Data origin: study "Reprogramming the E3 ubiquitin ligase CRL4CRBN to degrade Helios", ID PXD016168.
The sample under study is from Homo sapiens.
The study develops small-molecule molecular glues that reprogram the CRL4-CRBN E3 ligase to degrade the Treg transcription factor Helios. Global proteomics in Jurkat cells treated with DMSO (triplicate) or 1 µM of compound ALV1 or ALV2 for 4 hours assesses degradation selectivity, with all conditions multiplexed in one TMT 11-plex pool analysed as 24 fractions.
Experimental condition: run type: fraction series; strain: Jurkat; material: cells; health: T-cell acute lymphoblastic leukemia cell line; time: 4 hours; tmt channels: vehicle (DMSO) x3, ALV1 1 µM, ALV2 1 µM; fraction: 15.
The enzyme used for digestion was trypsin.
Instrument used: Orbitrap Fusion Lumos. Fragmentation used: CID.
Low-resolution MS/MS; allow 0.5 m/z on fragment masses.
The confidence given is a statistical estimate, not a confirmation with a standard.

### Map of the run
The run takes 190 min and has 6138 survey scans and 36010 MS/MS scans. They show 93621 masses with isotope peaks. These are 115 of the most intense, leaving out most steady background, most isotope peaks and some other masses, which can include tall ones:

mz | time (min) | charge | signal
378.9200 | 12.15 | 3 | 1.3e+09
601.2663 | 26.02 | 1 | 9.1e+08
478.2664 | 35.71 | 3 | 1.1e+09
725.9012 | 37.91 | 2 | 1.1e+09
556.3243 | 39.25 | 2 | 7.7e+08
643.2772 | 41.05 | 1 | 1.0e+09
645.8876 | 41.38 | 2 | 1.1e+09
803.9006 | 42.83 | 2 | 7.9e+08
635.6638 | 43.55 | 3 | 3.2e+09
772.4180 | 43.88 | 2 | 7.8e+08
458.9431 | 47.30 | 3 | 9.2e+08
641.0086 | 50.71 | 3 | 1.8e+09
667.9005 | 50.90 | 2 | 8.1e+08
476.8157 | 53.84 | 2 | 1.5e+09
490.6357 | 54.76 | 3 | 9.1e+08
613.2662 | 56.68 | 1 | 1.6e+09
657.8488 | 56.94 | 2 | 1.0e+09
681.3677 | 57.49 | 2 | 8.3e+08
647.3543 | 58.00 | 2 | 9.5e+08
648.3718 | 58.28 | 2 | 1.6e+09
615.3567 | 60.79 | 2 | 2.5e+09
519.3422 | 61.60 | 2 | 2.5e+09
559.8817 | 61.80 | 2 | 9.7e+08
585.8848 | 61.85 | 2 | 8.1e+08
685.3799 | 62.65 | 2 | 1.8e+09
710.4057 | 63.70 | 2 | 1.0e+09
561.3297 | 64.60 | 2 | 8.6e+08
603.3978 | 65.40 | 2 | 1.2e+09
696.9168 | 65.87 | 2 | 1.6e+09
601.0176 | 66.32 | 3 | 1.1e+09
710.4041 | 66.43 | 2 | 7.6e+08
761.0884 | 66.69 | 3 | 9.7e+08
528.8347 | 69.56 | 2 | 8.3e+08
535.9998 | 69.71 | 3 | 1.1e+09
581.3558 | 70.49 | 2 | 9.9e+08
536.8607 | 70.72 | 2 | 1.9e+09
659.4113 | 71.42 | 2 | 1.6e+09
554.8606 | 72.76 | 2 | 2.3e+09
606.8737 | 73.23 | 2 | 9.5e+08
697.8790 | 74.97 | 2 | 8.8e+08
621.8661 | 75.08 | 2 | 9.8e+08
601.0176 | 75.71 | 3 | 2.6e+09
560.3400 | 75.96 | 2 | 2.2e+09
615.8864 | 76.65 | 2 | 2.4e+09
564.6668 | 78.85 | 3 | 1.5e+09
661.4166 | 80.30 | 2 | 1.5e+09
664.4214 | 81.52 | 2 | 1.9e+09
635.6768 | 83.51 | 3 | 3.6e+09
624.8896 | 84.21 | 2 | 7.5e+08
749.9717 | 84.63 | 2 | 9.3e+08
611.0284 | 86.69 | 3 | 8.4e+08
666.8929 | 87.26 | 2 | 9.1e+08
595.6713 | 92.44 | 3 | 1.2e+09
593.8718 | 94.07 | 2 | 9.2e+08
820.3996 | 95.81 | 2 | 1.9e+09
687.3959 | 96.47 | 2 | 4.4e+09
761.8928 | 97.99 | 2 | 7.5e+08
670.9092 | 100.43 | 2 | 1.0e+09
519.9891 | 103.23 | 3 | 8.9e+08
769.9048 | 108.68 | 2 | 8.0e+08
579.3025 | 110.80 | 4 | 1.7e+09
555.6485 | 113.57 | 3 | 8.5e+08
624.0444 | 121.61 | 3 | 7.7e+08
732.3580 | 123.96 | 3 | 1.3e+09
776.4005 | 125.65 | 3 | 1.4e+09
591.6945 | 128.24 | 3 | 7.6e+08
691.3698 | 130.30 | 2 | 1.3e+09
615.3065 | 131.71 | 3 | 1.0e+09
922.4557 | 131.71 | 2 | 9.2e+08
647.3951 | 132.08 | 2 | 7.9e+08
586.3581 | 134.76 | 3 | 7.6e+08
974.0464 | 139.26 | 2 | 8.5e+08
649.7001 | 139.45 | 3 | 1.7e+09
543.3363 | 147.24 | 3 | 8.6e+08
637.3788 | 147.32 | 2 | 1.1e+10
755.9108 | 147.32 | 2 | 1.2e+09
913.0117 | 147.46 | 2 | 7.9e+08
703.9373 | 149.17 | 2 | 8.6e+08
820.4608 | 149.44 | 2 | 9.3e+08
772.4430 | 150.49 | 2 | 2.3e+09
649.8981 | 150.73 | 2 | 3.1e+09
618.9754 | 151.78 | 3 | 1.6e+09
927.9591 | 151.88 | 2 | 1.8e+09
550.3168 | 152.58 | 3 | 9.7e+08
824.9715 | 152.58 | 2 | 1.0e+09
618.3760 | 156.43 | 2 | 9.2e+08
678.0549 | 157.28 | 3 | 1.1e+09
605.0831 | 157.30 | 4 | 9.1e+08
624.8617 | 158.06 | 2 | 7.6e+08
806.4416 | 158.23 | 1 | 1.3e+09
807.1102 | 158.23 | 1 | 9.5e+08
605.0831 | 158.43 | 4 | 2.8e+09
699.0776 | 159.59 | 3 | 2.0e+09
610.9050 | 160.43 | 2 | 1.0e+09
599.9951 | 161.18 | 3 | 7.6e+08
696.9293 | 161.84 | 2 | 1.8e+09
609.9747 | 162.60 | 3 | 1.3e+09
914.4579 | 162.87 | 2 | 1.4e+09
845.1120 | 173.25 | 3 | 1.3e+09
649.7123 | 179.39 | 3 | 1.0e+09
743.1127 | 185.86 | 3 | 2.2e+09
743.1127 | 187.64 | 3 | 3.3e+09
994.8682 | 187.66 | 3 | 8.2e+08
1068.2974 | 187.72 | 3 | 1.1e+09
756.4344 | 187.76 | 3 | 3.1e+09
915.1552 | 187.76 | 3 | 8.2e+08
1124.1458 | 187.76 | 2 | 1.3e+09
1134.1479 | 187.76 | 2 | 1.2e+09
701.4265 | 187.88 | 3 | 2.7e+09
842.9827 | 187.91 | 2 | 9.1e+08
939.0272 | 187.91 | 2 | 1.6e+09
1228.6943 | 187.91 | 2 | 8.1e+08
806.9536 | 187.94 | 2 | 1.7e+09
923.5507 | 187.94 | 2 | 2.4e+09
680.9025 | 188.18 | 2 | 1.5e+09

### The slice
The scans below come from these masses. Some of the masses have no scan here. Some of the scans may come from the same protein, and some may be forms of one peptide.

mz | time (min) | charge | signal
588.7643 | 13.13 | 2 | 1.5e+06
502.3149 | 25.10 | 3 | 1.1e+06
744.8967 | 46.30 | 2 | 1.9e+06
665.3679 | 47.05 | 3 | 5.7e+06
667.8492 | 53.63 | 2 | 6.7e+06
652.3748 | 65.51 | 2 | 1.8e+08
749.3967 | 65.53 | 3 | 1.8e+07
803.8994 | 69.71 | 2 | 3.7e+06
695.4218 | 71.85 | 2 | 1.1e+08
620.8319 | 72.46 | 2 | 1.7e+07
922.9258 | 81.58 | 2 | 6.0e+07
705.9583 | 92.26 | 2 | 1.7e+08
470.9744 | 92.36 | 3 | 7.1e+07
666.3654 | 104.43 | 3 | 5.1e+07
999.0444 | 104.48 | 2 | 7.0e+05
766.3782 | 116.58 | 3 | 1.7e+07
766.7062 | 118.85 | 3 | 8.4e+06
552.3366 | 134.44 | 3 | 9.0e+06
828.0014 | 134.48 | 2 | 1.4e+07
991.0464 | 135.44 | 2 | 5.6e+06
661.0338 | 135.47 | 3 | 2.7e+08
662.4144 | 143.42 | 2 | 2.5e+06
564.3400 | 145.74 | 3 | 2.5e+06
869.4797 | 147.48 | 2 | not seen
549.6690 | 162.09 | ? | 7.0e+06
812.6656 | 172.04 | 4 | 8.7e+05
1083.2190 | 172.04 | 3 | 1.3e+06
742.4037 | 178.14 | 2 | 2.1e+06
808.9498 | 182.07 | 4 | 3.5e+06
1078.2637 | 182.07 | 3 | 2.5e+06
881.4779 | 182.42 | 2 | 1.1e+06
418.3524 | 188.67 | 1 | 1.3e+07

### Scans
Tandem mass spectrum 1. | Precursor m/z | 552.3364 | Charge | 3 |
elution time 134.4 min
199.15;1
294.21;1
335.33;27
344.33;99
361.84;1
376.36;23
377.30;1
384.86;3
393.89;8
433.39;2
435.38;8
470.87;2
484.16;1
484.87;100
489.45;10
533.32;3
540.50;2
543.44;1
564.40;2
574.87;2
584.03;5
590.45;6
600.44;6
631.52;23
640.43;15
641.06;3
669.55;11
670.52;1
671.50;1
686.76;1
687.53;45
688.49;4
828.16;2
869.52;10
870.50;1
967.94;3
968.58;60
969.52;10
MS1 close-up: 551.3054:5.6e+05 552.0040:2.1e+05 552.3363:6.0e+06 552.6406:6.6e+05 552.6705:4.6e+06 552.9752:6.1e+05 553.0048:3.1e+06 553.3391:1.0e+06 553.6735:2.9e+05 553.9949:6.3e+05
Peak annotations: {"376.36": "y1", "489.45": "y2", "590.45": "y3", "687.53": "y4", "393.89": "y5^2+", "869.52": "b6", "435.38": "b6^2+", "968.58": "b7", "484.87": "b7^2+", "533.32": "b8^2+", "584.03": "b9^2+", "640.43": "b10^2+", "669.55": "y4-H2O", "384.86": "y5-H2O^2+", "631.52": "b10-H2O^2+", "344.33": "b1 or y4^2+", "377.30": "y1 isotope", "670.52": "y4-H2O isotope", "688.49": "y4 isotope", "870.50": "b6 isotope", "969.52": "b7 isotope"}
Rank 1: (+229.16)-NSPPPFVPTLK(+229.16), high
Source protein: Citron Rho-interacting kinase (CIT, O14578)

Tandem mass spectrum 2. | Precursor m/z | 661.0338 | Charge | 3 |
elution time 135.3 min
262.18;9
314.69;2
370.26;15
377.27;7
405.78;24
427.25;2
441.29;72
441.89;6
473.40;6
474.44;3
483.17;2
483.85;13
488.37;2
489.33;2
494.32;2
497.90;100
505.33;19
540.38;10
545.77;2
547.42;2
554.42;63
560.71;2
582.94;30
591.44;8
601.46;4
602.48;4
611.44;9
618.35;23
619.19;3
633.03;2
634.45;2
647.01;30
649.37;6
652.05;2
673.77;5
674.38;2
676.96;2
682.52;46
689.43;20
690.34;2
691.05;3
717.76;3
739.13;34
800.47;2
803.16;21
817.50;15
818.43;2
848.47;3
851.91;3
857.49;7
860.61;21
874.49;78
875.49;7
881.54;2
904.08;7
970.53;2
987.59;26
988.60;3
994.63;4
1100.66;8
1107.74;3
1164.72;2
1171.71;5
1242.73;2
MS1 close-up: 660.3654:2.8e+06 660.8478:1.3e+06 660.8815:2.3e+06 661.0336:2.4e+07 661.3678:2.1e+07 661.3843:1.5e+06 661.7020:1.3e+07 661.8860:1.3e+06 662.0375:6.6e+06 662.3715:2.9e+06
Peak annotations: {"262.18": "y2", "377.27": "y3", "505.33": "y4", "618.35": "y5", "689.43": "y6", "817.50": "y7", "874.49": "y8", "987.59": "y9", "1100.66": "y10", "1171.71": "y11", "1242.73": "y12", "611.44": "b3", "370.26": "b4^2+", "405.78": "b5^2+", "881.54": "b6", "441.29": "b6^2+", "994.63": "b7", "497.90": "b7^2+", "1107.74": "b8", "554.42": "b8^2+", "1164.72": "b9", "582.94": "b9^2+", "647.01": "b10^2+", "682.52": "b11^2+", "739.13": "b12^2+", "803.16": "b13^2+", "860.61": "b14^2+", "904.08": "b15^2+", "800.47": "y7-NH3", "857.49": "y8-NH3", "619.19": "y5 isotope", "690.34": "y6 isotope", "818.43": "y7 isotope", "875.49": "y8 isotope", "988.60": "y9 isotope"}
Rank 1: (+229.16)-LMHQAALLGQALQDSR, high
Source protein: Thioredoxin reductase 1, cytoplasmic (TXNRD1, Q16881)

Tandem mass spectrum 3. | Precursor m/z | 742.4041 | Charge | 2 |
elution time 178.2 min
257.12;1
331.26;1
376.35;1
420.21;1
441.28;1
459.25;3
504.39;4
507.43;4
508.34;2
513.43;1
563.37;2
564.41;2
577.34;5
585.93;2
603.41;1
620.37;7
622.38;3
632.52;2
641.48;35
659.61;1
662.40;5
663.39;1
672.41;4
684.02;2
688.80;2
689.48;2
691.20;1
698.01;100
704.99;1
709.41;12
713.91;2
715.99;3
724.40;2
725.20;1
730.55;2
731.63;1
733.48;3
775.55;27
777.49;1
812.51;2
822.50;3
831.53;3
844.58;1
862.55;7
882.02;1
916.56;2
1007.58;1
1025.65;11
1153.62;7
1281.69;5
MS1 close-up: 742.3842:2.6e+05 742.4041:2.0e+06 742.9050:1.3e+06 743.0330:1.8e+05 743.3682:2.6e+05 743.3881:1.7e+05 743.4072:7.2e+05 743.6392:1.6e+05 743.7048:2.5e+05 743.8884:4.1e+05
Peak annotations: {"331.26": "y3", "459.25": "y4", "622.38": "y5", "709.41": "y6", "822.50": "y7", "662.40": "b4", "775.55": "b5", "862.55": "b6", "1025.65": "b7", "1153.62": "b8", "1281.69": "b9", "733.48": "precursor-H2O^2+", "663.39": "b4 isotope"}
Rank 1: (+229.16)-FGEVISYQQLA, high
Source protein: Methylated-DNA--protein-cysteine methyltransferase (MGMT, P16455)

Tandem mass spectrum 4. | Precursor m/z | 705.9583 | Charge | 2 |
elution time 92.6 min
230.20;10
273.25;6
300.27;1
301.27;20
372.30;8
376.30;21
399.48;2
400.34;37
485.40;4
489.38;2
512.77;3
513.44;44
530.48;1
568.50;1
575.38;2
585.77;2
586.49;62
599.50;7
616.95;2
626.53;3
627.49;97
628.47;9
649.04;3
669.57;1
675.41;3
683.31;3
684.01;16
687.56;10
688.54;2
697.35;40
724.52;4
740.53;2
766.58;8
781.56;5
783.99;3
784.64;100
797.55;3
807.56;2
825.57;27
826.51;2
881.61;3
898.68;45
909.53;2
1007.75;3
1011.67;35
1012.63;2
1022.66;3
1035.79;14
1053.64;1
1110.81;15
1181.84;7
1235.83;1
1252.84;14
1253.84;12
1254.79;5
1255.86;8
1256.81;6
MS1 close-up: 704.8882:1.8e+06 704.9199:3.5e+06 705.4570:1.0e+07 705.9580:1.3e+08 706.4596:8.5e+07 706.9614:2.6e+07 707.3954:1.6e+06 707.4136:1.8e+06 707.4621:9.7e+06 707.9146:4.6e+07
Peak annotations: {"376.30": "y1", "586.49": "y3", "687.56": "y4", "784.64": "y5", "898.68": "y6", "1011.67": "y7", "1110.81": "y8", "301.27": "b1", "400.34": "b2", "513.44": "b3", "627.49": "b4", "724.52": "b5", "825.57": "b6", "1035.79": "b8", "568.50": "y3-H2O", "669.57": "y4-H2O", "766.58": "y5-H2O", "881.61": "y6-NH3", "807.56": "b6-H2O", "273.25": "a1", "372.30": "a2", "485.40": "a3", "599.50": "a4", "797.55": "a6", "1007.75": "a8", "697.35": "precursor-H2O^2+", "628.47": "b4 isotope", "688.54": "y4 isotope", "826.51": "b6 isotope", "1012.63": "y7 isotope"}
Rank 1: (+229.16)-AVLNPTPIK(+229.16), high
Source protein: Rho-related GTP-binding protein RhoG (RHOG, P84095)

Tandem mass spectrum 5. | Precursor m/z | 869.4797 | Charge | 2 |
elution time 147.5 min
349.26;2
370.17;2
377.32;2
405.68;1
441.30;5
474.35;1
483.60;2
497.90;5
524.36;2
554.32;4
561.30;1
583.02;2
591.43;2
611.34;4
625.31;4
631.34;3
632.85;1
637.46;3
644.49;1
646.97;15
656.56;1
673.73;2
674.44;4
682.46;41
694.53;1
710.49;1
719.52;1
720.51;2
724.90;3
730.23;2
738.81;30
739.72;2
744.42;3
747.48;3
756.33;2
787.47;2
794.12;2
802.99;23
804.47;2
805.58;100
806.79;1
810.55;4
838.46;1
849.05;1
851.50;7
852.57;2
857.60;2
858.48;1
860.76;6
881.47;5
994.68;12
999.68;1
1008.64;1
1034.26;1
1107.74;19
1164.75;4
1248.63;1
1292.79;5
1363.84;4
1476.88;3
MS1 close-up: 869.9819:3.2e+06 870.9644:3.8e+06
Compared with scan 2, this peptide measures about 243.13 Da lighter. Shared peaks include that scan's b7^2+, b8, b9, b9^2+, b10^2+, b11^2+, b12^2+ and b13^2+. Shifted by that mass: scan 2's y8 to 631.34 (y6 here), y9 to 744.42 (y7 here), y10 to 857.60 (y8 here).
Peak annotations: {"631.34": "y6", "744.42": "y7", "857.60": "y8", "611.34": "b3", "810.55": "b5", "881.47": "b6", "994.68": "b7", "497.90": "b7^2+", "1107.74": "b8", "1164.75": "b9", "583.02": "b9^2+", "1292.79": "b10", "646.97": "b10^2+", "1363.84": "b11", "682.46": "b11^2+", "1476.88": "b12", "738.81": "b12^2+", "802.99": "b13^2+", "860.76": "precursor-H2O^2+", "858.48": "y8 isotope"}
Rank 1: (+229.16)-LMHQAALLGQALQD, high
Source protein: Thioredoxin reductase 1, cytoplasmic (TXNRD1, Q16881)

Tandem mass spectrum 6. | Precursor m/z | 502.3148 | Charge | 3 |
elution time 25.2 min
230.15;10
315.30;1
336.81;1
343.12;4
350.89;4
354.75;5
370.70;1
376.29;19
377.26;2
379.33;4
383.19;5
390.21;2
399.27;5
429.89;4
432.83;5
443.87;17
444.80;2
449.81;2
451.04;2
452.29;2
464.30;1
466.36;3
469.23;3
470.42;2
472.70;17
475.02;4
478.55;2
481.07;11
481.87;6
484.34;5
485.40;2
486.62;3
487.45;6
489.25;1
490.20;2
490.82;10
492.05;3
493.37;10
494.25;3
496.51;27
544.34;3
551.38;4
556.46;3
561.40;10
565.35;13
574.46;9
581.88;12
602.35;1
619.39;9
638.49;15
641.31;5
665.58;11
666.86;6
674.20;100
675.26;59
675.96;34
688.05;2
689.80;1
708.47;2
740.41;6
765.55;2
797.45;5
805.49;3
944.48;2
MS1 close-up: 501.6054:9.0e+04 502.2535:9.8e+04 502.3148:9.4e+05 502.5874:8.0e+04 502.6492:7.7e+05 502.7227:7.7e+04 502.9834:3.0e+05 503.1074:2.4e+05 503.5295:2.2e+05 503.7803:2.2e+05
Peak annotations: {"376.29": "y1", "619.39": "y3", "805.49": "y5", "581.88": "y6^2+", "343.12": "b1", "443.87": "b4^2+", "565.35": "b6^2+", "496.51": "precursor-H2O^3+", "377.26": "y1 isotope"}
Rank 1: (+229.16)-LK(+229.16)GENEK(+229.16), fairly high
Source protein: Thyroid receptor-interacting protein 11 (TRIP11, Q15643)

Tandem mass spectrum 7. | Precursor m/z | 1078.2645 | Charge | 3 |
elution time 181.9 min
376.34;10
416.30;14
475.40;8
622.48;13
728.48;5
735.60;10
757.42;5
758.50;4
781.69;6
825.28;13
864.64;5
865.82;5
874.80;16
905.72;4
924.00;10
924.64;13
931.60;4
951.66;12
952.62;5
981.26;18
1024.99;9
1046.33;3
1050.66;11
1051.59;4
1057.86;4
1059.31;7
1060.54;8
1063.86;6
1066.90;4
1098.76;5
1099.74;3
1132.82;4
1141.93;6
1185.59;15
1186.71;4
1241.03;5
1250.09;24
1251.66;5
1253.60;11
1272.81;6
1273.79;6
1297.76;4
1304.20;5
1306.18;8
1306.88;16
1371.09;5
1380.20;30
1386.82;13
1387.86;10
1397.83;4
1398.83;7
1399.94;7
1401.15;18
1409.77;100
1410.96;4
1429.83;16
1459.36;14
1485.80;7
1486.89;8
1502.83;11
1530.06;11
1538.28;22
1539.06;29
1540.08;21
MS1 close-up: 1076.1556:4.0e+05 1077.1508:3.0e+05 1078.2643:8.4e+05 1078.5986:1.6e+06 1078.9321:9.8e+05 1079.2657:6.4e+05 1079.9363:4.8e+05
Peak annotations: {"376.34": "y1", "475.40": "y2", "622.48": "y3", "735.60": "y4", "864.64": "y5", "951.66": "y6", "1098.76": "y7", "1272.81": "y9", "1386.82": "y10", "1485.80": "y11", "1253.60": "y20^2+", "416.30": "b2", "728.48": "b5", "781.69": "b12^2+", "825.28": "b13^2+", "874.80": "b14^2+", "924.00": "b15^2+", "981.26": "b16^2+", "1024.99": "b17^2+", "1141.93": "b19^2+", "1250.09": "b21^2+", "1306.18": "b22^2+", "1380.20": "b23^2+", "1059.31": "b18-H2O^2+", "1132.82": "b19-H2O^2+", "1185.59": "y8 or b20^2+", "952.62": "y6 isotope", "1099.74": "y7 isotope", "1273.79": "y9 isotope", "1387.86": "y10 isotope", "1486.89": "y11 isotope"}
Rank 1: (+229.16)-SVPNTPLRPNQQSVVNSSFSELFVK(+229.16), high
Source protein: Thyroid receptor-interacting protein 11 (TRIP11, Q15643)

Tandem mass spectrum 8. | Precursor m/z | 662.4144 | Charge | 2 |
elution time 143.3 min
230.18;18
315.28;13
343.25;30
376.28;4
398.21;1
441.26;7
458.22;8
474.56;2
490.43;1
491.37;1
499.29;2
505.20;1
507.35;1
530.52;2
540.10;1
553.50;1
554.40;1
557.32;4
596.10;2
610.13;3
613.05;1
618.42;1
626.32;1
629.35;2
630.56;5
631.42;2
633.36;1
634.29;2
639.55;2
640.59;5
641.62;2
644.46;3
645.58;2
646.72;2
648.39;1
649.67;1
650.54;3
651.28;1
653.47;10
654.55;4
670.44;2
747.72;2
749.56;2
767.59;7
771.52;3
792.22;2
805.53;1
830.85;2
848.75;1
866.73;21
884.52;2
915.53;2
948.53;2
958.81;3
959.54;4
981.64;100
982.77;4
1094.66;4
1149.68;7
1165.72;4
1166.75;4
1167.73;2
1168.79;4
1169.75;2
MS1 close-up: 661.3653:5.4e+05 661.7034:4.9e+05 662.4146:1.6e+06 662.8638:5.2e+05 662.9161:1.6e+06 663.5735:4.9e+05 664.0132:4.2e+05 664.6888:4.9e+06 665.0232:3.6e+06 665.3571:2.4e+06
Peak annotations: {"458.22": "y4", "557.32": "y5", "670.44": "y6", "771.52": "y7", "884.52": "y8", "981.64": "y9", "343.25": "b1", "767.59": "b5", "866.73": "b6", "1149.68": "b9", "441.26": "y4-NH3", "315.28": "a1", "653.47": "precursor-H2O^2+", "982.77": "y9 isotope"}
Rank 1: (+229.16)-LPLTLVPGER, high
Source protein: N-alpha-acetyltransferase 16, NatA auxiliary subunit (NAA16, Q6N069)

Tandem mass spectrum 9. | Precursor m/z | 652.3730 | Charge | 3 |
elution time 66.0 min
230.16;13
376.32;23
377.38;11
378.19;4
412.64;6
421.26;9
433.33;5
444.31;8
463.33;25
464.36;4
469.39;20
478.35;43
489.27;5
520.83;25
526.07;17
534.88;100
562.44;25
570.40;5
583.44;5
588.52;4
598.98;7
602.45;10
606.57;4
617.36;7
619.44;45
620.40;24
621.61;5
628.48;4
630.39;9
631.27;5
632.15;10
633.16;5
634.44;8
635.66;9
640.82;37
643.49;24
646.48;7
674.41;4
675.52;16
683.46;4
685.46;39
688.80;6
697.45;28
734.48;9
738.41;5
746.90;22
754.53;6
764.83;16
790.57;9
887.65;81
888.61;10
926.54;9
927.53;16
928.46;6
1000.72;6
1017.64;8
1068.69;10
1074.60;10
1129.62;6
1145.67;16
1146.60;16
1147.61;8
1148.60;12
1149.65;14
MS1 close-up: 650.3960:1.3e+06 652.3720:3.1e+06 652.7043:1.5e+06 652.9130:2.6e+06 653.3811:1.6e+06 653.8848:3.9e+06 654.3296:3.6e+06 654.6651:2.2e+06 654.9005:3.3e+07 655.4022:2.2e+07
Peak annotations: {"376.32": "y1", "463.33": "y2", "562.44": "y3", "675.52": "y4", "790.57": "y5", "887.65": "y6", "444.31": "y6^2+", "1000.72": "y7", "617.36": "b4", "754.53": "b5", "421.26": "b6^2+", "478.35": "b7^2+", "1068.69": "b8", "534.88": "b8^2+", "583.44": "b9^2+", "640.82": "b10^2+", "697.45": "b11^2+", "746.90": "b12^2+", "469.39": "b7-H2O^2+", "526.07": "b8-H2O^2+", "1148.60": "b9-NH3", "646.48": "precursor-H2O^3+", "464.36": "y2 isotope", "888.61": "y6 isotope"}
Rank 1: (+229.16)-SVSNHSNLPDIVSK(+229.16), high
Source protein: N-alpha-acetyltransferase 16, NatA auxiliary subunit (NAA16, Q6N069)

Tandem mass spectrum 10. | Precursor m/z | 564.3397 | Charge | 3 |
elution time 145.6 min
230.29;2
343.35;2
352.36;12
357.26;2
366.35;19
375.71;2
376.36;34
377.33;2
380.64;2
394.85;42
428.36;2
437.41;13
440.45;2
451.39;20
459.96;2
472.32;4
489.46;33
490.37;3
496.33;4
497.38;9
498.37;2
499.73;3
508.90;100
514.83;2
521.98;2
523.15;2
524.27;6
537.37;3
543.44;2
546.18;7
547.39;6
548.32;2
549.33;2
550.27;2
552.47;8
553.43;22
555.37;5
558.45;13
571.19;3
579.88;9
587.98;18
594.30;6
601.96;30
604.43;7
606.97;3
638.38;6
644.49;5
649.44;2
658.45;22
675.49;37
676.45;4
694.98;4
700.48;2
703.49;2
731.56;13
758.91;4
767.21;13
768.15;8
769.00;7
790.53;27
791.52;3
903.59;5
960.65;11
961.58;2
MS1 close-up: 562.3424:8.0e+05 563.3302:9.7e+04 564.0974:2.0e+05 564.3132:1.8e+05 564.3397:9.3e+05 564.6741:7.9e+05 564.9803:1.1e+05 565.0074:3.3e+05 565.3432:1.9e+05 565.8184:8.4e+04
Peak annotations: {"376.36": "y1", "489.46": "y2", "675.49": "y3", "790.53": "y4", "903.59": "y5", "960.65": "y6", "440.45": "b2", "497.38": "b3", "731.56": "b5", "366.35": "b5^2+", "394.85": "b6^2+", "451.39": "b7^2+", "508.90": "b8^2+", "601.96": "b9^2+", "658.45": "b10^2+ or y3-NH3", "558.45": "precursor-H2O^3+", "377.33": "y1 isotope", "490.37": "y2 isotope", "498.37": "b3 isotope", "676.45": "y3 isotope", "791.52": "y4 isotope", "961.58": "y6 isotope"}
Rank 1: (+229.16)-PLGPHGLDWLK(+229.16), high
Source protein: DNA-directed RNA polymerase, mitochondrial (POLRMT, O00411)

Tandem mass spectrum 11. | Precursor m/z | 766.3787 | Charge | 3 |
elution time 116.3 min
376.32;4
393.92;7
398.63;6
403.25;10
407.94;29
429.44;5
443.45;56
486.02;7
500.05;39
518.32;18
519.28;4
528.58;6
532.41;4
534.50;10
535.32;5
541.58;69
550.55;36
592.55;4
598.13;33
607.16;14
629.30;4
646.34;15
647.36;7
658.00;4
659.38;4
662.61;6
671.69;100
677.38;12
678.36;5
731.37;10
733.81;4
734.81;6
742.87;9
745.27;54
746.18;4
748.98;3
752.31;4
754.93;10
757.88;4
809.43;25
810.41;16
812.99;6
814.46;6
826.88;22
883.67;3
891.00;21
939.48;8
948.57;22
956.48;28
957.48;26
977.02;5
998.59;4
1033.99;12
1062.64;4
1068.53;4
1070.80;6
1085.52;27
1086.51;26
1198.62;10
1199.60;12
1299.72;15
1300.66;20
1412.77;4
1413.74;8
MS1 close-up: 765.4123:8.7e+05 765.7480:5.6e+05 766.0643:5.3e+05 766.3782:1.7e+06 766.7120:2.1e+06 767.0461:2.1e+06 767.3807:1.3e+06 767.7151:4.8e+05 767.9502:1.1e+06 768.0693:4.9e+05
Peak annotations: {"403.25": "y4", "518.32": "y5", "646.34": "y6", "809.43": "y7", "956.48": "y8", "1085.52": "y9", "1198.62": "y10", "1299.72": "y11", "1412.77": "y12", "677.38": "b4", "814.46": "b5", "407.94": "b5^2+", "443.45": "b6^2+", "998.59": "b7", "500.05": "b7^2+", "550.55": "b8^2+", "607.16": "b9^2+", "671.69": "b10^2+", "745.27": "b11^2+", "826.88": "b12^2+", "1033.99": "b16^2+", "629.30": "y6-NH3", "1068.53": "y9-NH3", "534.50": "y9-H2O^2+", "659.38": "b4-H2O", "598.13": "b9-H2O^2+", "519.28": "y5 isotope", "647.36": "y6 isotope", "678.36": "b4 isotope", "810.41": "y7 isotope"}
Rank 1: (+229.16)-C(+57.02)SLSHAITLEFYQDGNGR, high
Source protein: BOS complex subunit NOMO1 (NOMO1, Q15155) (or a close relative)

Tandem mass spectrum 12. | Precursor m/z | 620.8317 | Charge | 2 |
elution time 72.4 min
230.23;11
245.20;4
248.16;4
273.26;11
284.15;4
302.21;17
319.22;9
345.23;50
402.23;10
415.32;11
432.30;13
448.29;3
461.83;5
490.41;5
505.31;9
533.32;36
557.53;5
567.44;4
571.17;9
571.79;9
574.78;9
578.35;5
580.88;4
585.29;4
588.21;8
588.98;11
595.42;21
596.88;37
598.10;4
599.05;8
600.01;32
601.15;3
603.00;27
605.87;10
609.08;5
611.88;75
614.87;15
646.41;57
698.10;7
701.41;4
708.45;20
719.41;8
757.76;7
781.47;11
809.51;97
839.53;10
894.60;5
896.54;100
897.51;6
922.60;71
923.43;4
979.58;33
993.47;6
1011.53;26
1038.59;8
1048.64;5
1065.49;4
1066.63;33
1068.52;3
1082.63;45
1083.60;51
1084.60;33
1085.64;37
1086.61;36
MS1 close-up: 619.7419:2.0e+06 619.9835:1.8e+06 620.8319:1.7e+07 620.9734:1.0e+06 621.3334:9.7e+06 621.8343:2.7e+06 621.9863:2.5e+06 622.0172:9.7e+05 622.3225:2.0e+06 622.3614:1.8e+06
Peak annotations: {"319.22": "y3", "432.30": "y4", "595.42": "y5", "708.45": "y6", "839.53": "y7", "896.54": "y8", "345.23": "b1", "402.23": "b2", "533.32": "b3", "646.41": "b4", "809.51": "b5", "922.60": "b6", "979.58": "b7", "1066.63": "b8", "245.20": "y2-NH3", "302.21": "y3-NH3", "415.32": "y4-NH3", "578.35": "y5-NH3", "1048.64": "b8-H2O", "505.31": "a3", "781.47": "a5", "894.60": "a6", "1038.59": "a8", "611.88": "precursor-H2O^2+", "897.51": "y8 isotope", "923.43": "b6 isotope"}
Rank 1: (+229.16)-DGMLYLGSR, high
Source protein: E3 ubiquitin-protein ligase ZNRF1 (ZNRF1, Q8ND25)

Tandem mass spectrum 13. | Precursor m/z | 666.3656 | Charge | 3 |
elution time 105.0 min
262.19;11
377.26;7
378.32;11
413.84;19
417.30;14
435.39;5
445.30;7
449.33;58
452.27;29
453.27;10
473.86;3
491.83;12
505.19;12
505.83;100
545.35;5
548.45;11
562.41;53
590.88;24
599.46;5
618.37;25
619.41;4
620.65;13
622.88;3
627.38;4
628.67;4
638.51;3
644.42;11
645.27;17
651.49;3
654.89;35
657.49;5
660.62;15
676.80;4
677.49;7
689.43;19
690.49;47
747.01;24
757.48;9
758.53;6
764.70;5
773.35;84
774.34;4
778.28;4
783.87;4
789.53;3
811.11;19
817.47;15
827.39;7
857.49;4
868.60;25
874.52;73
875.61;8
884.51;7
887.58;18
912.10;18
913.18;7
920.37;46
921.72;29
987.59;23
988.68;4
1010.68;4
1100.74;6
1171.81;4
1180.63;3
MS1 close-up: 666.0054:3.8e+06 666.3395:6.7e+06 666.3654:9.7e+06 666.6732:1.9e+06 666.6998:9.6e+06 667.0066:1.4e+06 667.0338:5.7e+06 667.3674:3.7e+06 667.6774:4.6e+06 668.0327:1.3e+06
Compared with scan 2, this peptide measures about 16.00 Da heavier. Recurring here: that scan's y4, y5, y6, y7, y8, y9, y10 and y11. Moved by the same mass, divided by the ion's charge: scan 2's b3 to 627.38, b4^2+ to 378.32, b5^2+ to 413.84, b6^2+ to 449.33, b7 to 1010.68.
Peak annotations: {"262.19": "y2", "377.26": "y3", "505.19": "y4", "618.37": "y5", "689.43": "y6", "817.47": "y7", "874.52": "y8", "987.59": "y9", "1100.74": "y10", "1171.81": "y11", "627.38": "b3", "378.32": "b4^2+", "413.84": "b5^2+", "449.33": "b6^2+", "1010.68": "b7", "505.83": "b7^2+", "562.41": "b8^2+", "1180.63": "b9", "590.88": "b9^2+", "654.89": "b10^2+", "690.49": "b11^2+", "747.01": "b12^2+", "811.11": "b13^2+", "868.60": "b14^2+", "912.10": "b15^2+", "857.49": "y8-NH3", "599.46": "a3", "660.62": "precursor-H2O^3+", "619.41": "y5 isotope", "875.61": "y8 isotope", "988.68": "y9 isotope"}
Rank 1: (+229.16)-LM(+15.99)HQAALLGQALQDSR, high
Source protein: Thioredoxin reductase 1, cytoplasmic (TXNRD1, Q16881)

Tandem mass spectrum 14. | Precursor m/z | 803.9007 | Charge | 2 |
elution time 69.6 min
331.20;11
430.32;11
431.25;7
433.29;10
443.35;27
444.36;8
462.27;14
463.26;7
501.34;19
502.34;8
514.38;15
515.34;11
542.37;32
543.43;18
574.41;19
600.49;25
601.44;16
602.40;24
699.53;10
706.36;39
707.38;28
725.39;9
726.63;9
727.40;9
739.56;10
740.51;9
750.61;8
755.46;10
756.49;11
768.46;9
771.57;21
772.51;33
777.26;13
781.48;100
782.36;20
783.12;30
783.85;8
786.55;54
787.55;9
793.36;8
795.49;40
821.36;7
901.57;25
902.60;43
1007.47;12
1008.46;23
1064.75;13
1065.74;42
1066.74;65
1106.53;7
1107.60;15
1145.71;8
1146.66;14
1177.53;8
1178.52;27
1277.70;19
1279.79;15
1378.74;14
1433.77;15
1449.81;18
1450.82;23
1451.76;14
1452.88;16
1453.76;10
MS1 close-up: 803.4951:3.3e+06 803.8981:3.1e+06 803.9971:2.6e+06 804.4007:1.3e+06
Peak annotations: no assignments
Rank 1: unassigned

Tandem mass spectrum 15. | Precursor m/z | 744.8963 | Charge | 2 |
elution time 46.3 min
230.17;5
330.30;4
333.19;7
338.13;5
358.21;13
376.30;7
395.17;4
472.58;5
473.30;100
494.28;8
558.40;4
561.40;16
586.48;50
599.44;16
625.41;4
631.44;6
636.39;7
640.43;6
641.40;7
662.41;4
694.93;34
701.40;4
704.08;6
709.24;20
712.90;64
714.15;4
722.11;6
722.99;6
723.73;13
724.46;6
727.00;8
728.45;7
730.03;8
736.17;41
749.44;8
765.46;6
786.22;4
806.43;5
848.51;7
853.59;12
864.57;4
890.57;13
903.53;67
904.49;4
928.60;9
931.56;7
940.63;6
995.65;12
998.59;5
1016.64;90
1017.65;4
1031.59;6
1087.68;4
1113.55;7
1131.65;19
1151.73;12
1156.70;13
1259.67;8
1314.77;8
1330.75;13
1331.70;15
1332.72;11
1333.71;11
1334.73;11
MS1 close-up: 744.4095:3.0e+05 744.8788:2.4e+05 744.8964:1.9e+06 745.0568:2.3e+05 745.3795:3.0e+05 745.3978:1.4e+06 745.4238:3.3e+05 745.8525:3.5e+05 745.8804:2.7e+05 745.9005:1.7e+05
Peak annotations: {"333.19": "y3", "636.39": "y6", "749.44": "y7", "806.43": "y8", "903.53": "y9", "1016.64": "y10", "1131.65": "y11", "358.21": "b1", "473.30": "b2", "586.48": "b3", "853.59": "b6", "940.63": "b7", "1156.70": "b9", "1314.77": "b11", "998.59": "y10-H2O", "1113.55": "y11-H2O", "330.30": "a1", "558.40": "a3", "736.17": "precursor-H2O^2+", "904.49": "y9 isotope", "1017.65": "y10 isotope"}
Rank 1: (+229.16)-QDLPGLSSESAR, high
Source protein: Shugoshin 2 (SGO2, Q562F6)

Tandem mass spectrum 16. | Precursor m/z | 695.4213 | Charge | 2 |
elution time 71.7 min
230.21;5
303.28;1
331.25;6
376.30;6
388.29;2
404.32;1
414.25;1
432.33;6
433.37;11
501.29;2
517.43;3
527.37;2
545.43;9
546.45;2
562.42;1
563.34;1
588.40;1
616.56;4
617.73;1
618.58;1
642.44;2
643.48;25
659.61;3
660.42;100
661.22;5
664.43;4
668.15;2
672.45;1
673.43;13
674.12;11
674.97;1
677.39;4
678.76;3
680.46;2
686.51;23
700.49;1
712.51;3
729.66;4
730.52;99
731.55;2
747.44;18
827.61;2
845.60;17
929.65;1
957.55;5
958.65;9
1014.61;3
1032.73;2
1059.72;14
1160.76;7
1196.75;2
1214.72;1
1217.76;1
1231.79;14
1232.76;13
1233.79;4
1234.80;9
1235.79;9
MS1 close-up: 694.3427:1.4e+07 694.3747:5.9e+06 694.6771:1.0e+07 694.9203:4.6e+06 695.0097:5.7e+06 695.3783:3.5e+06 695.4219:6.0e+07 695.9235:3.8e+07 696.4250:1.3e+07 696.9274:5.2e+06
Peak annotations: {"376.30": "y1", "433.37": "y2", "546.45": "y3", "643.48": "y4", "730.52": "y5", "845.60": "y6", "958.65": "y7", "1059.72": "y8", "331.25": "b1", "432.33": "b2", "545.43": "b3", "660.42": "b4", "747.44": "b5", "957.55": "b7", "1014.61": "b8", "712.51": "y5-H2O", "642.44": "b4-H2O", "303.28": "a1", "404.32": "a2", "517.43": "a3", "686.51": "precursor-H2O^2+", "661.22": "b4 isotope", "731.55": "y5 isotope"}
Rank 1: (+229.16)-TTLDSPLGK(+229.16), high
Source protein: Methylated-DNA--protein-cysteine methyltransferase (MGMT, P16455)

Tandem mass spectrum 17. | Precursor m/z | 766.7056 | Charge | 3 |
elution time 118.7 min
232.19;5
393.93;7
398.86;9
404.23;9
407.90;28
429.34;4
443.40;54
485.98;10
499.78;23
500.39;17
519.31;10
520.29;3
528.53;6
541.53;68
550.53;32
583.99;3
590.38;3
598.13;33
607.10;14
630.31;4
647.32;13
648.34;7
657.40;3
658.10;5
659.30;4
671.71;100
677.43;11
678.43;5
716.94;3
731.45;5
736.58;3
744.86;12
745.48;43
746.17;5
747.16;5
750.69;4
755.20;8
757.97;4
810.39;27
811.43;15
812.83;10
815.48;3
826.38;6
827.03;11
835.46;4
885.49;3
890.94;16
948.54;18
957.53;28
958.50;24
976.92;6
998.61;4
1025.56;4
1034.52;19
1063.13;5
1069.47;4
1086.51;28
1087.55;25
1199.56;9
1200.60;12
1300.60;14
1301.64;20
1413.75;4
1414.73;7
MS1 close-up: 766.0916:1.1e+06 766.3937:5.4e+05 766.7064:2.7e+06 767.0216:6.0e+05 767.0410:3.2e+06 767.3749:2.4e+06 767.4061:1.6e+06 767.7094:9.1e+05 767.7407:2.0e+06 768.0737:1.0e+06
Against scan 11, the neutral mass is about 0.98 Da heavier. The peaks in common include scan 11's b6^2+, b7, b7^2+, b8^2+, b9^2+, b10^2+, b11^2+ and b12^2+.
Peak annotations: {"232.19": "y2", "404.23": "y4", "519.31": "y5", "647.32": "y6", "810.39": "y7", "957.53": "y8", "1086.51": "y9", "1199.56": "y10", "1300.60": "y11", "1413.75": "y12", "541.53": "y14^3+", "590.38": "b3", "677.43": "b4", "407.90": "b5^2+", "885.49": "b6", "443.40": "b6^2+", "998.61": "b7", "499.78": "b7^2+", "550.53": "b8^2+", "607.10": "b9^2+", "671.71": "b10^2+", "744.86": "b11^2+", "826.38": "b12^2+", "890.94": "b13^2+", "630.31": "y6-NH3", "1069.47": "y9-NH3", "398.86": "b5-H2O^2+", "598.13": "b9-H2O^2+", "520.29": "y5 isotope", "648.34": "y6 isotope", "678.43": "b4 isotope"}
Rank 1: (+229.16)-C(+57.02)SLSHAITLEFYQDGN(+0.98)GR, fairly high
Source protein: BOS complex subunit NOMO1 (NOMO1, Q15155) (or a close relative)

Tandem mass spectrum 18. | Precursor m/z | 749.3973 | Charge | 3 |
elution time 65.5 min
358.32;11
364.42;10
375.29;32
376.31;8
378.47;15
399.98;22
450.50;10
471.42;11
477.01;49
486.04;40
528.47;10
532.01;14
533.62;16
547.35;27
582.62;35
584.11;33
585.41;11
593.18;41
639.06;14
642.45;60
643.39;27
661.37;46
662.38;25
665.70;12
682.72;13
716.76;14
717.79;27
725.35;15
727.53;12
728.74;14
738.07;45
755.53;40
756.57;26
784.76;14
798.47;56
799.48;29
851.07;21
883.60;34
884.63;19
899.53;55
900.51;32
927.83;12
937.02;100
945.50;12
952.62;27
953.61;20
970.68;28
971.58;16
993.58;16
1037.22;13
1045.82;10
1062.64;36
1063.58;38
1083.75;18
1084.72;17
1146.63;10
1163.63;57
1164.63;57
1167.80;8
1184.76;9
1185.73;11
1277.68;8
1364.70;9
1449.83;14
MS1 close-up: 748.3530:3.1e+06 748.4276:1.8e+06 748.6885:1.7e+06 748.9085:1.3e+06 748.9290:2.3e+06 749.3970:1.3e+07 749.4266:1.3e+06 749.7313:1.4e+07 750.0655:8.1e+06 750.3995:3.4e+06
Peak annotations: {"375.29": "y3", "547.35": "y5", "661.37": "y6", "798.47": "y7", "399.98": "y7^2+", "899.53": "y8", "450.50": "y8^2+", "1062.64": "y9", "532.01": "y9^2+", "1163.63": "y10", "582.62": "y10^2+", "639.06": "y11^2+", "682.72": "y12^2+", "358.32": "b1", "471.42": "b2", "528.47": "b3", "585.41": "b4", "642.45": "b5", "755.53": "b6", "378.47": "b6^2+", "883.60": "b7", "970.68": "b8", "486.04": "b8^2+", "1083.75": "b9", "1184.76": "b10", "593.18": "b10^2+", "1146.63": "y10-NH3", "952.62": "b8-H2O", "533.62": "b9-H2O^2+", "584.11": "b10-H2O^2+", "727.53": "a6", "376.31": "y3 isotope", "662.38": "y6 isotope", "799.48": "y7 isotope", "884.63": "b7 isotope", "900.51": "y8 isotope", "971.58": "b8 isotope"}
Rank 1: (+229.16)-QIGGGIQSITYTHNGDISR, high
Source protein: DNA-directed RNA polymerase, mitochondrial (POLRMT, O00411)

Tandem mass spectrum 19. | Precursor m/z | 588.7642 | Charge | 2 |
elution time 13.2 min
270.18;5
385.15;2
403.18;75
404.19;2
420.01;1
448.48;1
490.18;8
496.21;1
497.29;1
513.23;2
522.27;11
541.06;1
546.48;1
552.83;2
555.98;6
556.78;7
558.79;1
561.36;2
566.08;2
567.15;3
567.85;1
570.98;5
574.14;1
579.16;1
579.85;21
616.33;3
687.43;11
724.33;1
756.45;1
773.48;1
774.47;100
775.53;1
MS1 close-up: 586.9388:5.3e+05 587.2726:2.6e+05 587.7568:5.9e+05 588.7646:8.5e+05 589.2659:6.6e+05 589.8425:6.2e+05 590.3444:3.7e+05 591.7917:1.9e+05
Peak annotations: {"403.18": "y4", "490.18": "y5", "616.33": "b4", "687.43": "b5", "774.47": "b6", "385.15": "y4-H2O", "579.85": "precursor-H2O^2+", "404.19": "y4 isotope", "775.53": "b6 isotope"}
Rank 1: (+229.16)-EAGEASPGDD, medium
Source protein: rRNA methyltransferase 1, mitochondrial (MRM1, Q6IN84), if the peptide is right

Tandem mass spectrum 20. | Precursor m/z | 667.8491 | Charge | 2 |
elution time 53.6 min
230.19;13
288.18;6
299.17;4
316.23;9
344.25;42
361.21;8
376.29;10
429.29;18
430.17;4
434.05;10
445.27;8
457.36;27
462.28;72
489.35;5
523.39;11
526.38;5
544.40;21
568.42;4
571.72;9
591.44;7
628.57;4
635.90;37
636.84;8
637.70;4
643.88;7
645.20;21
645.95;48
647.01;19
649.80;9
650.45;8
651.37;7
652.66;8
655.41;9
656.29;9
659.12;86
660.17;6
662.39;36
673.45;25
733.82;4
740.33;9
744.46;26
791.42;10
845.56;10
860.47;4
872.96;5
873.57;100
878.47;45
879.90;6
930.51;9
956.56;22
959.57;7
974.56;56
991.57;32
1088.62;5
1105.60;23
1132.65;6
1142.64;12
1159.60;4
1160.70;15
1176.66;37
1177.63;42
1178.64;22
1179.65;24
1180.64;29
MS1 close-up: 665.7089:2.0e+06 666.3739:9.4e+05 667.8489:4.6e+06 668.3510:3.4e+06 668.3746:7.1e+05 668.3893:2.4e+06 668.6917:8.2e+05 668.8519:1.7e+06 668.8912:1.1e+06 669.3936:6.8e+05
Peak annotations: {"361.21": "y2", "462.28": "y3", "591.44": "y4", "662.39": "y5", "791.42": "y6", "878.47": "y7", "991.57": "y8", "344.25": "b1", "457.36": "b2", "544.40": "b3", "673.45": "b4", "744.46": "b5", "873.57": "b6", "974.56": "b7", "1160.70": "b8", "445.27": "y3-NH3", "860.47": "y7-H2O", "526.38": "b3-H2O", "655.41": "b4-H2O", "956.56": "b7-H2O", "1142.64": "b8-H2O", "316.23": "a1", "429.29": "a2", "845.56": "a6", "1132.65": "a8", "659.12": "precursor-H2O^2+"}
Rank 1: (+229.16)-NLSEAETWR, high
Source protein: TATA box-binding protein-associated factor RNA polymerase I subunit A (TAF1A, Q15573)

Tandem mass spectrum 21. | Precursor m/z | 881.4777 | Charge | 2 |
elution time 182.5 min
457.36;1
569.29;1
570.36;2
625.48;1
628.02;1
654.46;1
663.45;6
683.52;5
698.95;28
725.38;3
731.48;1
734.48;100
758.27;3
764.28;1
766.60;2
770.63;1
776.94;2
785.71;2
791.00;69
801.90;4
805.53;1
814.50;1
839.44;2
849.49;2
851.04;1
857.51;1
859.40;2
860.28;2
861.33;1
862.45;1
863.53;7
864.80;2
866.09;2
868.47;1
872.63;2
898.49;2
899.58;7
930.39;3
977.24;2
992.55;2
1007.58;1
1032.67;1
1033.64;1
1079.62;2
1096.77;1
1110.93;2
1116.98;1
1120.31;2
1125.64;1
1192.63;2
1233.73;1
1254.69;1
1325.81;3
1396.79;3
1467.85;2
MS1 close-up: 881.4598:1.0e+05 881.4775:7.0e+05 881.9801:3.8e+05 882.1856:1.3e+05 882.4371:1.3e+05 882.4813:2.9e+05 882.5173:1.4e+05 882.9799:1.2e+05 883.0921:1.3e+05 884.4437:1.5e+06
Peak annotations: {"863.53": "y8", "683.52": "b4", "899.58": "b6", "1325.81": "b10", "1396.79": "b11", "698.95": "b11^2+", "1467.85": "b12", "872.63": "precursor-H2O^2+"}
Rank 1: (+229.16)-QVLLSEPEEAAALY, fairly high
Source protein: Acylamino-acid-releasing enzyme (APEH, P13798)

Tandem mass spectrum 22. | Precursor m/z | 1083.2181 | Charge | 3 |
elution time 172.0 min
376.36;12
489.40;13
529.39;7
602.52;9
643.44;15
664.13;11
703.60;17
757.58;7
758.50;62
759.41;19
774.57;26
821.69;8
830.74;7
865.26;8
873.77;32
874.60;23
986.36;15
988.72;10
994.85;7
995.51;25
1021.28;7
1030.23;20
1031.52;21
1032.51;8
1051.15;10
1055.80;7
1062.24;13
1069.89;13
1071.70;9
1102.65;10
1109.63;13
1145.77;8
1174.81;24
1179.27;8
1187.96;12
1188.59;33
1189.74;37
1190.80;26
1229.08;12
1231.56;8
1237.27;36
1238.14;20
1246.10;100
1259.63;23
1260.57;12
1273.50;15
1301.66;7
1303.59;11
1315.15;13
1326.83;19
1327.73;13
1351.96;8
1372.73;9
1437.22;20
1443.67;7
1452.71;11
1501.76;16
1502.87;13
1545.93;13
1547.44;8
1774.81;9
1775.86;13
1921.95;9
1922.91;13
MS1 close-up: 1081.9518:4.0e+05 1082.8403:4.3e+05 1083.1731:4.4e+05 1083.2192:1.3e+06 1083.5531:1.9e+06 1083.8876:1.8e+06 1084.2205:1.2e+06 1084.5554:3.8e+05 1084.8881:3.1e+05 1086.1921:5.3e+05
Peak annotations: {"376.36": "y1", "489.40": "y2", "602.52": "y3", "703.60": "y4", "774.57": "y5", "873.77": "y6", "988.72": "y7", "1102.65": "y8", "1189.74": "y9", "1326.83": "y10", "995.51": "y16^2+", "1246.10": "y21^2+", "1303.59": "y22^2+", "1452.71": "y25^2+", "529.39": "b3", "643.44": "b4", "758.50": "b5", "1031.52": "b8", "1259.63": "b10", "1372.73": "b11", "1501.76": "b12", "1774.81": "b15", "1921.95": "b16", "1030.23": "b17^2+", "1187.96": "b20^2+", "1273.50": "b22^2+", "757.58": "y5-NH3", "821.69": "y13-H2O^2+", "1021.28": "b17-H2O^2+", "1179.27": "b20-H2O^2+", "664.13": "y10^2+ or y16^3+", "759.41": "b5 isotope", "874.60": "y6 isotope", "1032.51": "b8 isotope", "1190.80": "y9 isotope", "1260.57": "b10 isotope", "1327.73": "y10 isotope", "1502.87": "b12 isotope"}
Rank 1: (+229.16)-DALNN(+0.98)GTDIDLESGEFHSNDVATLLK(+229.16), fairly high
Source protein: Rho GTPase-activating protein 19 (ARHGAP19, Q14CB8)

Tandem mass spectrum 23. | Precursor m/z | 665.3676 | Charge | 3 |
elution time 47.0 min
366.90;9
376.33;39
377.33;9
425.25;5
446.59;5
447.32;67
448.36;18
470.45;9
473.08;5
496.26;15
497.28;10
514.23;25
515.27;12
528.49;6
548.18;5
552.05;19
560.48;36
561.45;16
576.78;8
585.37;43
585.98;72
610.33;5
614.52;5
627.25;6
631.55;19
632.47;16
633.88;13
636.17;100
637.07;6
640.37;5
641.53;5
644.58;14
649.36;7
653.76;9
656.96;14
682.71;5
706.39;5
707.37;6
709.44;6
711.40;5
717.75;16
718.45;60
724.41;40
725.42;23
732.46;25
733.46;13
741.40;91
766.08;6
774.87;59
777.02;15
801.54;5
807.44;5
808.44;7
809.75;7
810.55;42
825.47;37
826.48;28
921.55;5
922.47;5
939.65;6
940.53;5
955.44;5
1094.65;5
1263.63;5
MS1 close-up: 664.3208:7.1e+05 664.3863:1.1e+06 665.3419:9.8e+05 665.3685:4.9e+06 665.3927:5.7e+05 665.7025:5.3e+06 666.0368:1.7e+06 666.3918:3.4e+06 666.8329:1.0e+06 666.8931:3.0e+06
Peak annotations: {"376.33": "y1", "447.32": "y2", "560.48": "y3", "631.55": "y4", "585.37": "y9^2+", "636.17": "y10^2+", "741.40": "y12^2+", "514.23": "b5", "724.41": "b7", "825.47": "b8", "717.75": "b14^2+", "774.87": "b15^2+", "614.52": "y4-NH3", "425.25": "b4-H2O", "496.26": "b5-H2O", "706.39": "b7-H2O", "707.37": "b7-NH3", "807.44": "b8-H2O", "808.44": "b8-NH3", "377.33": "y1 isotope", "448.36": "y2 isotope", "561.45": "y3 isotope", "725.42": "b7 isotope"}
Rank 1: EQGQAPITPQQGQALAK(+229.16), high
Source protein: Rho-related GTP-binding protein RhoG (RHOG, P84095)

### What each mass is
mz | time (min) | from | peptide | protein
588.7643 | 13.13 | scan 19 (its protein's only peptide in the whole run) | (+229.16)-EAGEASPGDD (uncertain) | MRM1, if the peptide is right (rests on one peptide)
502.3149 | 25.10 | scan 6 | (+229.16)-LK(+229.16)GENEK(+229.16) | TRIP11
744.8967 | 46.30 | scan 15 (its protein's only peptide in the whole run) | (+229.16)-QDLPGLSSESAR | SGO2 (rests on one peptide)
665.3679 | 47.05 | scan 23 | EQGQAPITPQQGQALAK(+229.16) | RHOG
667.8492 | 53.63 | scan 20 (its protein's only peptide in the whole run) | (+229.16)-NLSEAETWR | TAF1A (rests on one peptide)
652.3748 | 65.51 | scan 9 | (+229.16)-SVSNHSNLPDIVSK(+229.16) | NAA16
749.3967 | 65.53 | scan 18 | (+229.16)-QIGGGIQSITYTHNGDISR | POLRMT
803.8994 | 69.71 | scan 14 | not assigned | -
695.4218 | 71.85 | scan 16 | (+229.16)-TTLDSPLGK(+229.16) | MGMT
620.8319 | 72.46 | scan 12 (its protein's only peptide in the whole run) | (+229.16)-DGMLYLGSR | ZNRF1 (rests on one peptide)
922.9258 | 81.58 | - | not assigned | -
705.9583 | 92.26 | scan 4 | (+229.16)-AVLNPTPIK(+229.16) | RHOG
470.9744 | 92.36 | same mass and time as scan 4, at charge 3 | (+229.16)-AVLNPTPIK(+229.16) | RHOG
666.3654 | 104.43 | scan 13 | (+229.16)-LM(+15.99)HQAALLGQALQDSR | TXNRD1
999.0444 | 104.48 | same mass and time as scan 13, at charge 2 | (+229.16)-LM(+15.99)HQAALLGQALQDSR | TXNRD1
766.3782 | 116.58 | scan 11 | (+229.16)-C(+57.02)SLSHAITLEFYQDGNGR | NOMO1 (or a close relative)
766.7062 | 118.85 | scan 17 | (+229.16)-C(+57.02)SLSHAITLEFYQDGN(+0.98)GR | NOMO1 (or a close relative)
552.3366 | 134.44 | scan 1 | (+229.16)-NSPPPFVPTLK(+229.16) | CIT
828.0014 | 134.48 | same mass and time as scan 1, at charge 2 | (+229.16)-NSPPPFVPTLK(+229.16) | CIT
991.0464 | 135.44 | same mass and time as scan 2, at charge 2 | (+229.16)-LMHQAALLGQALQDSR | TXNRD1
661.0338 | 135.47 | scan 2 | (+229.16)-LMHQAALLGQALQDSR | TXNRD1
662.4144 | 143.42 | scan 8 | (+229.16)-LPLTLVPGER | NAA16
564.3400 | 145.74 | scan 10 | (+229.16)-PLGPHGLDWLK(+229.16) | POLRMT
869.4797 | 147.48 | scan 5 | (+229.16)-LMHQAALLGQALQD | TXNRD1
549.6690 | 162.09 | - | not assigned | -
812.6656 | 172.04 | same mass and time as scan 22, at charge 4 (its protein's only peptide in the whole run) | (+229.16)-DALNN(+0.98)GTDIDLESGEFHSNDVATLLK(+229.16) | ARHGAP19 (rests on one peptide)
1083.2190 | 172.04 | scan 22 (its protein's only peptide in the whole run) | (+229.16)-DALNN(+0.98)GTDIDLESGEFHSNDVATLLK(+229.16) | ARHGAP19 (rests on one peptide)
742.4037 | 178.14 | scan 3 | (+229.16)-FGEVISYQQLA | MGMT
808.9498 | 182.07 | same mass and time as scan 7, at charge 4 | (+229.16)-SVPNTPLRPNQQSVVNSSFSELFVK(+229.16) | TRIP11
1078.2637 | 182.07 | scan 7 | (+229.16)-SVPNTPLRPNQQSVVNSSFSELFVK(+229.16) | TRIP11
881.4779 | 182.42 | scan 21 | (+229.16)-QVLLSEPEEAAALY | APEH
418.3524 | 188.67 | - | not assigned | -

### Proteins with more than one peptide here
- Scans 2, 5 and 13: 2 peptides of Thioredoxin reductase 1, cytoplasmic (TXNRD1, Q16881). These scans cover residues 219-234 of its 649 residues.
- Scans 3 and 16: 2 peptides of Methylated-DNA--protein-cysteine methyltransferase (MGMT, P16455). These scans cover residues 10-18 and 108-118 of its 207 residues.
- Scans 4 and 23: 2 peptides of Rho-related GTP-binding protein RhoG (RHOG, P84095). These scans cover residues 131-147 and 175-183 of its 191 residues.
- Scans 6 and 7: 2 peptides of Thyroid receptor-interacting protein 11 (TRIP11, Q15643). These scans cover residues 1461-1467 and 1842-1866 of its 1979 residues.
- Scans 8 and 9: 2 peptides of N-alpha-acetyltransferase 16, NatA auxiliary subunit (NAA16, Q6N069). These scans cover residues 296-305 and 718-731 of its 864 residues.
- Scans 10 and 18: 2 peptides of DNA-directed RNA polymerase, mitochondrial (POLRMT, O00411). These scans cover residues 832-842 and 1090-1108 of its 1230 residues.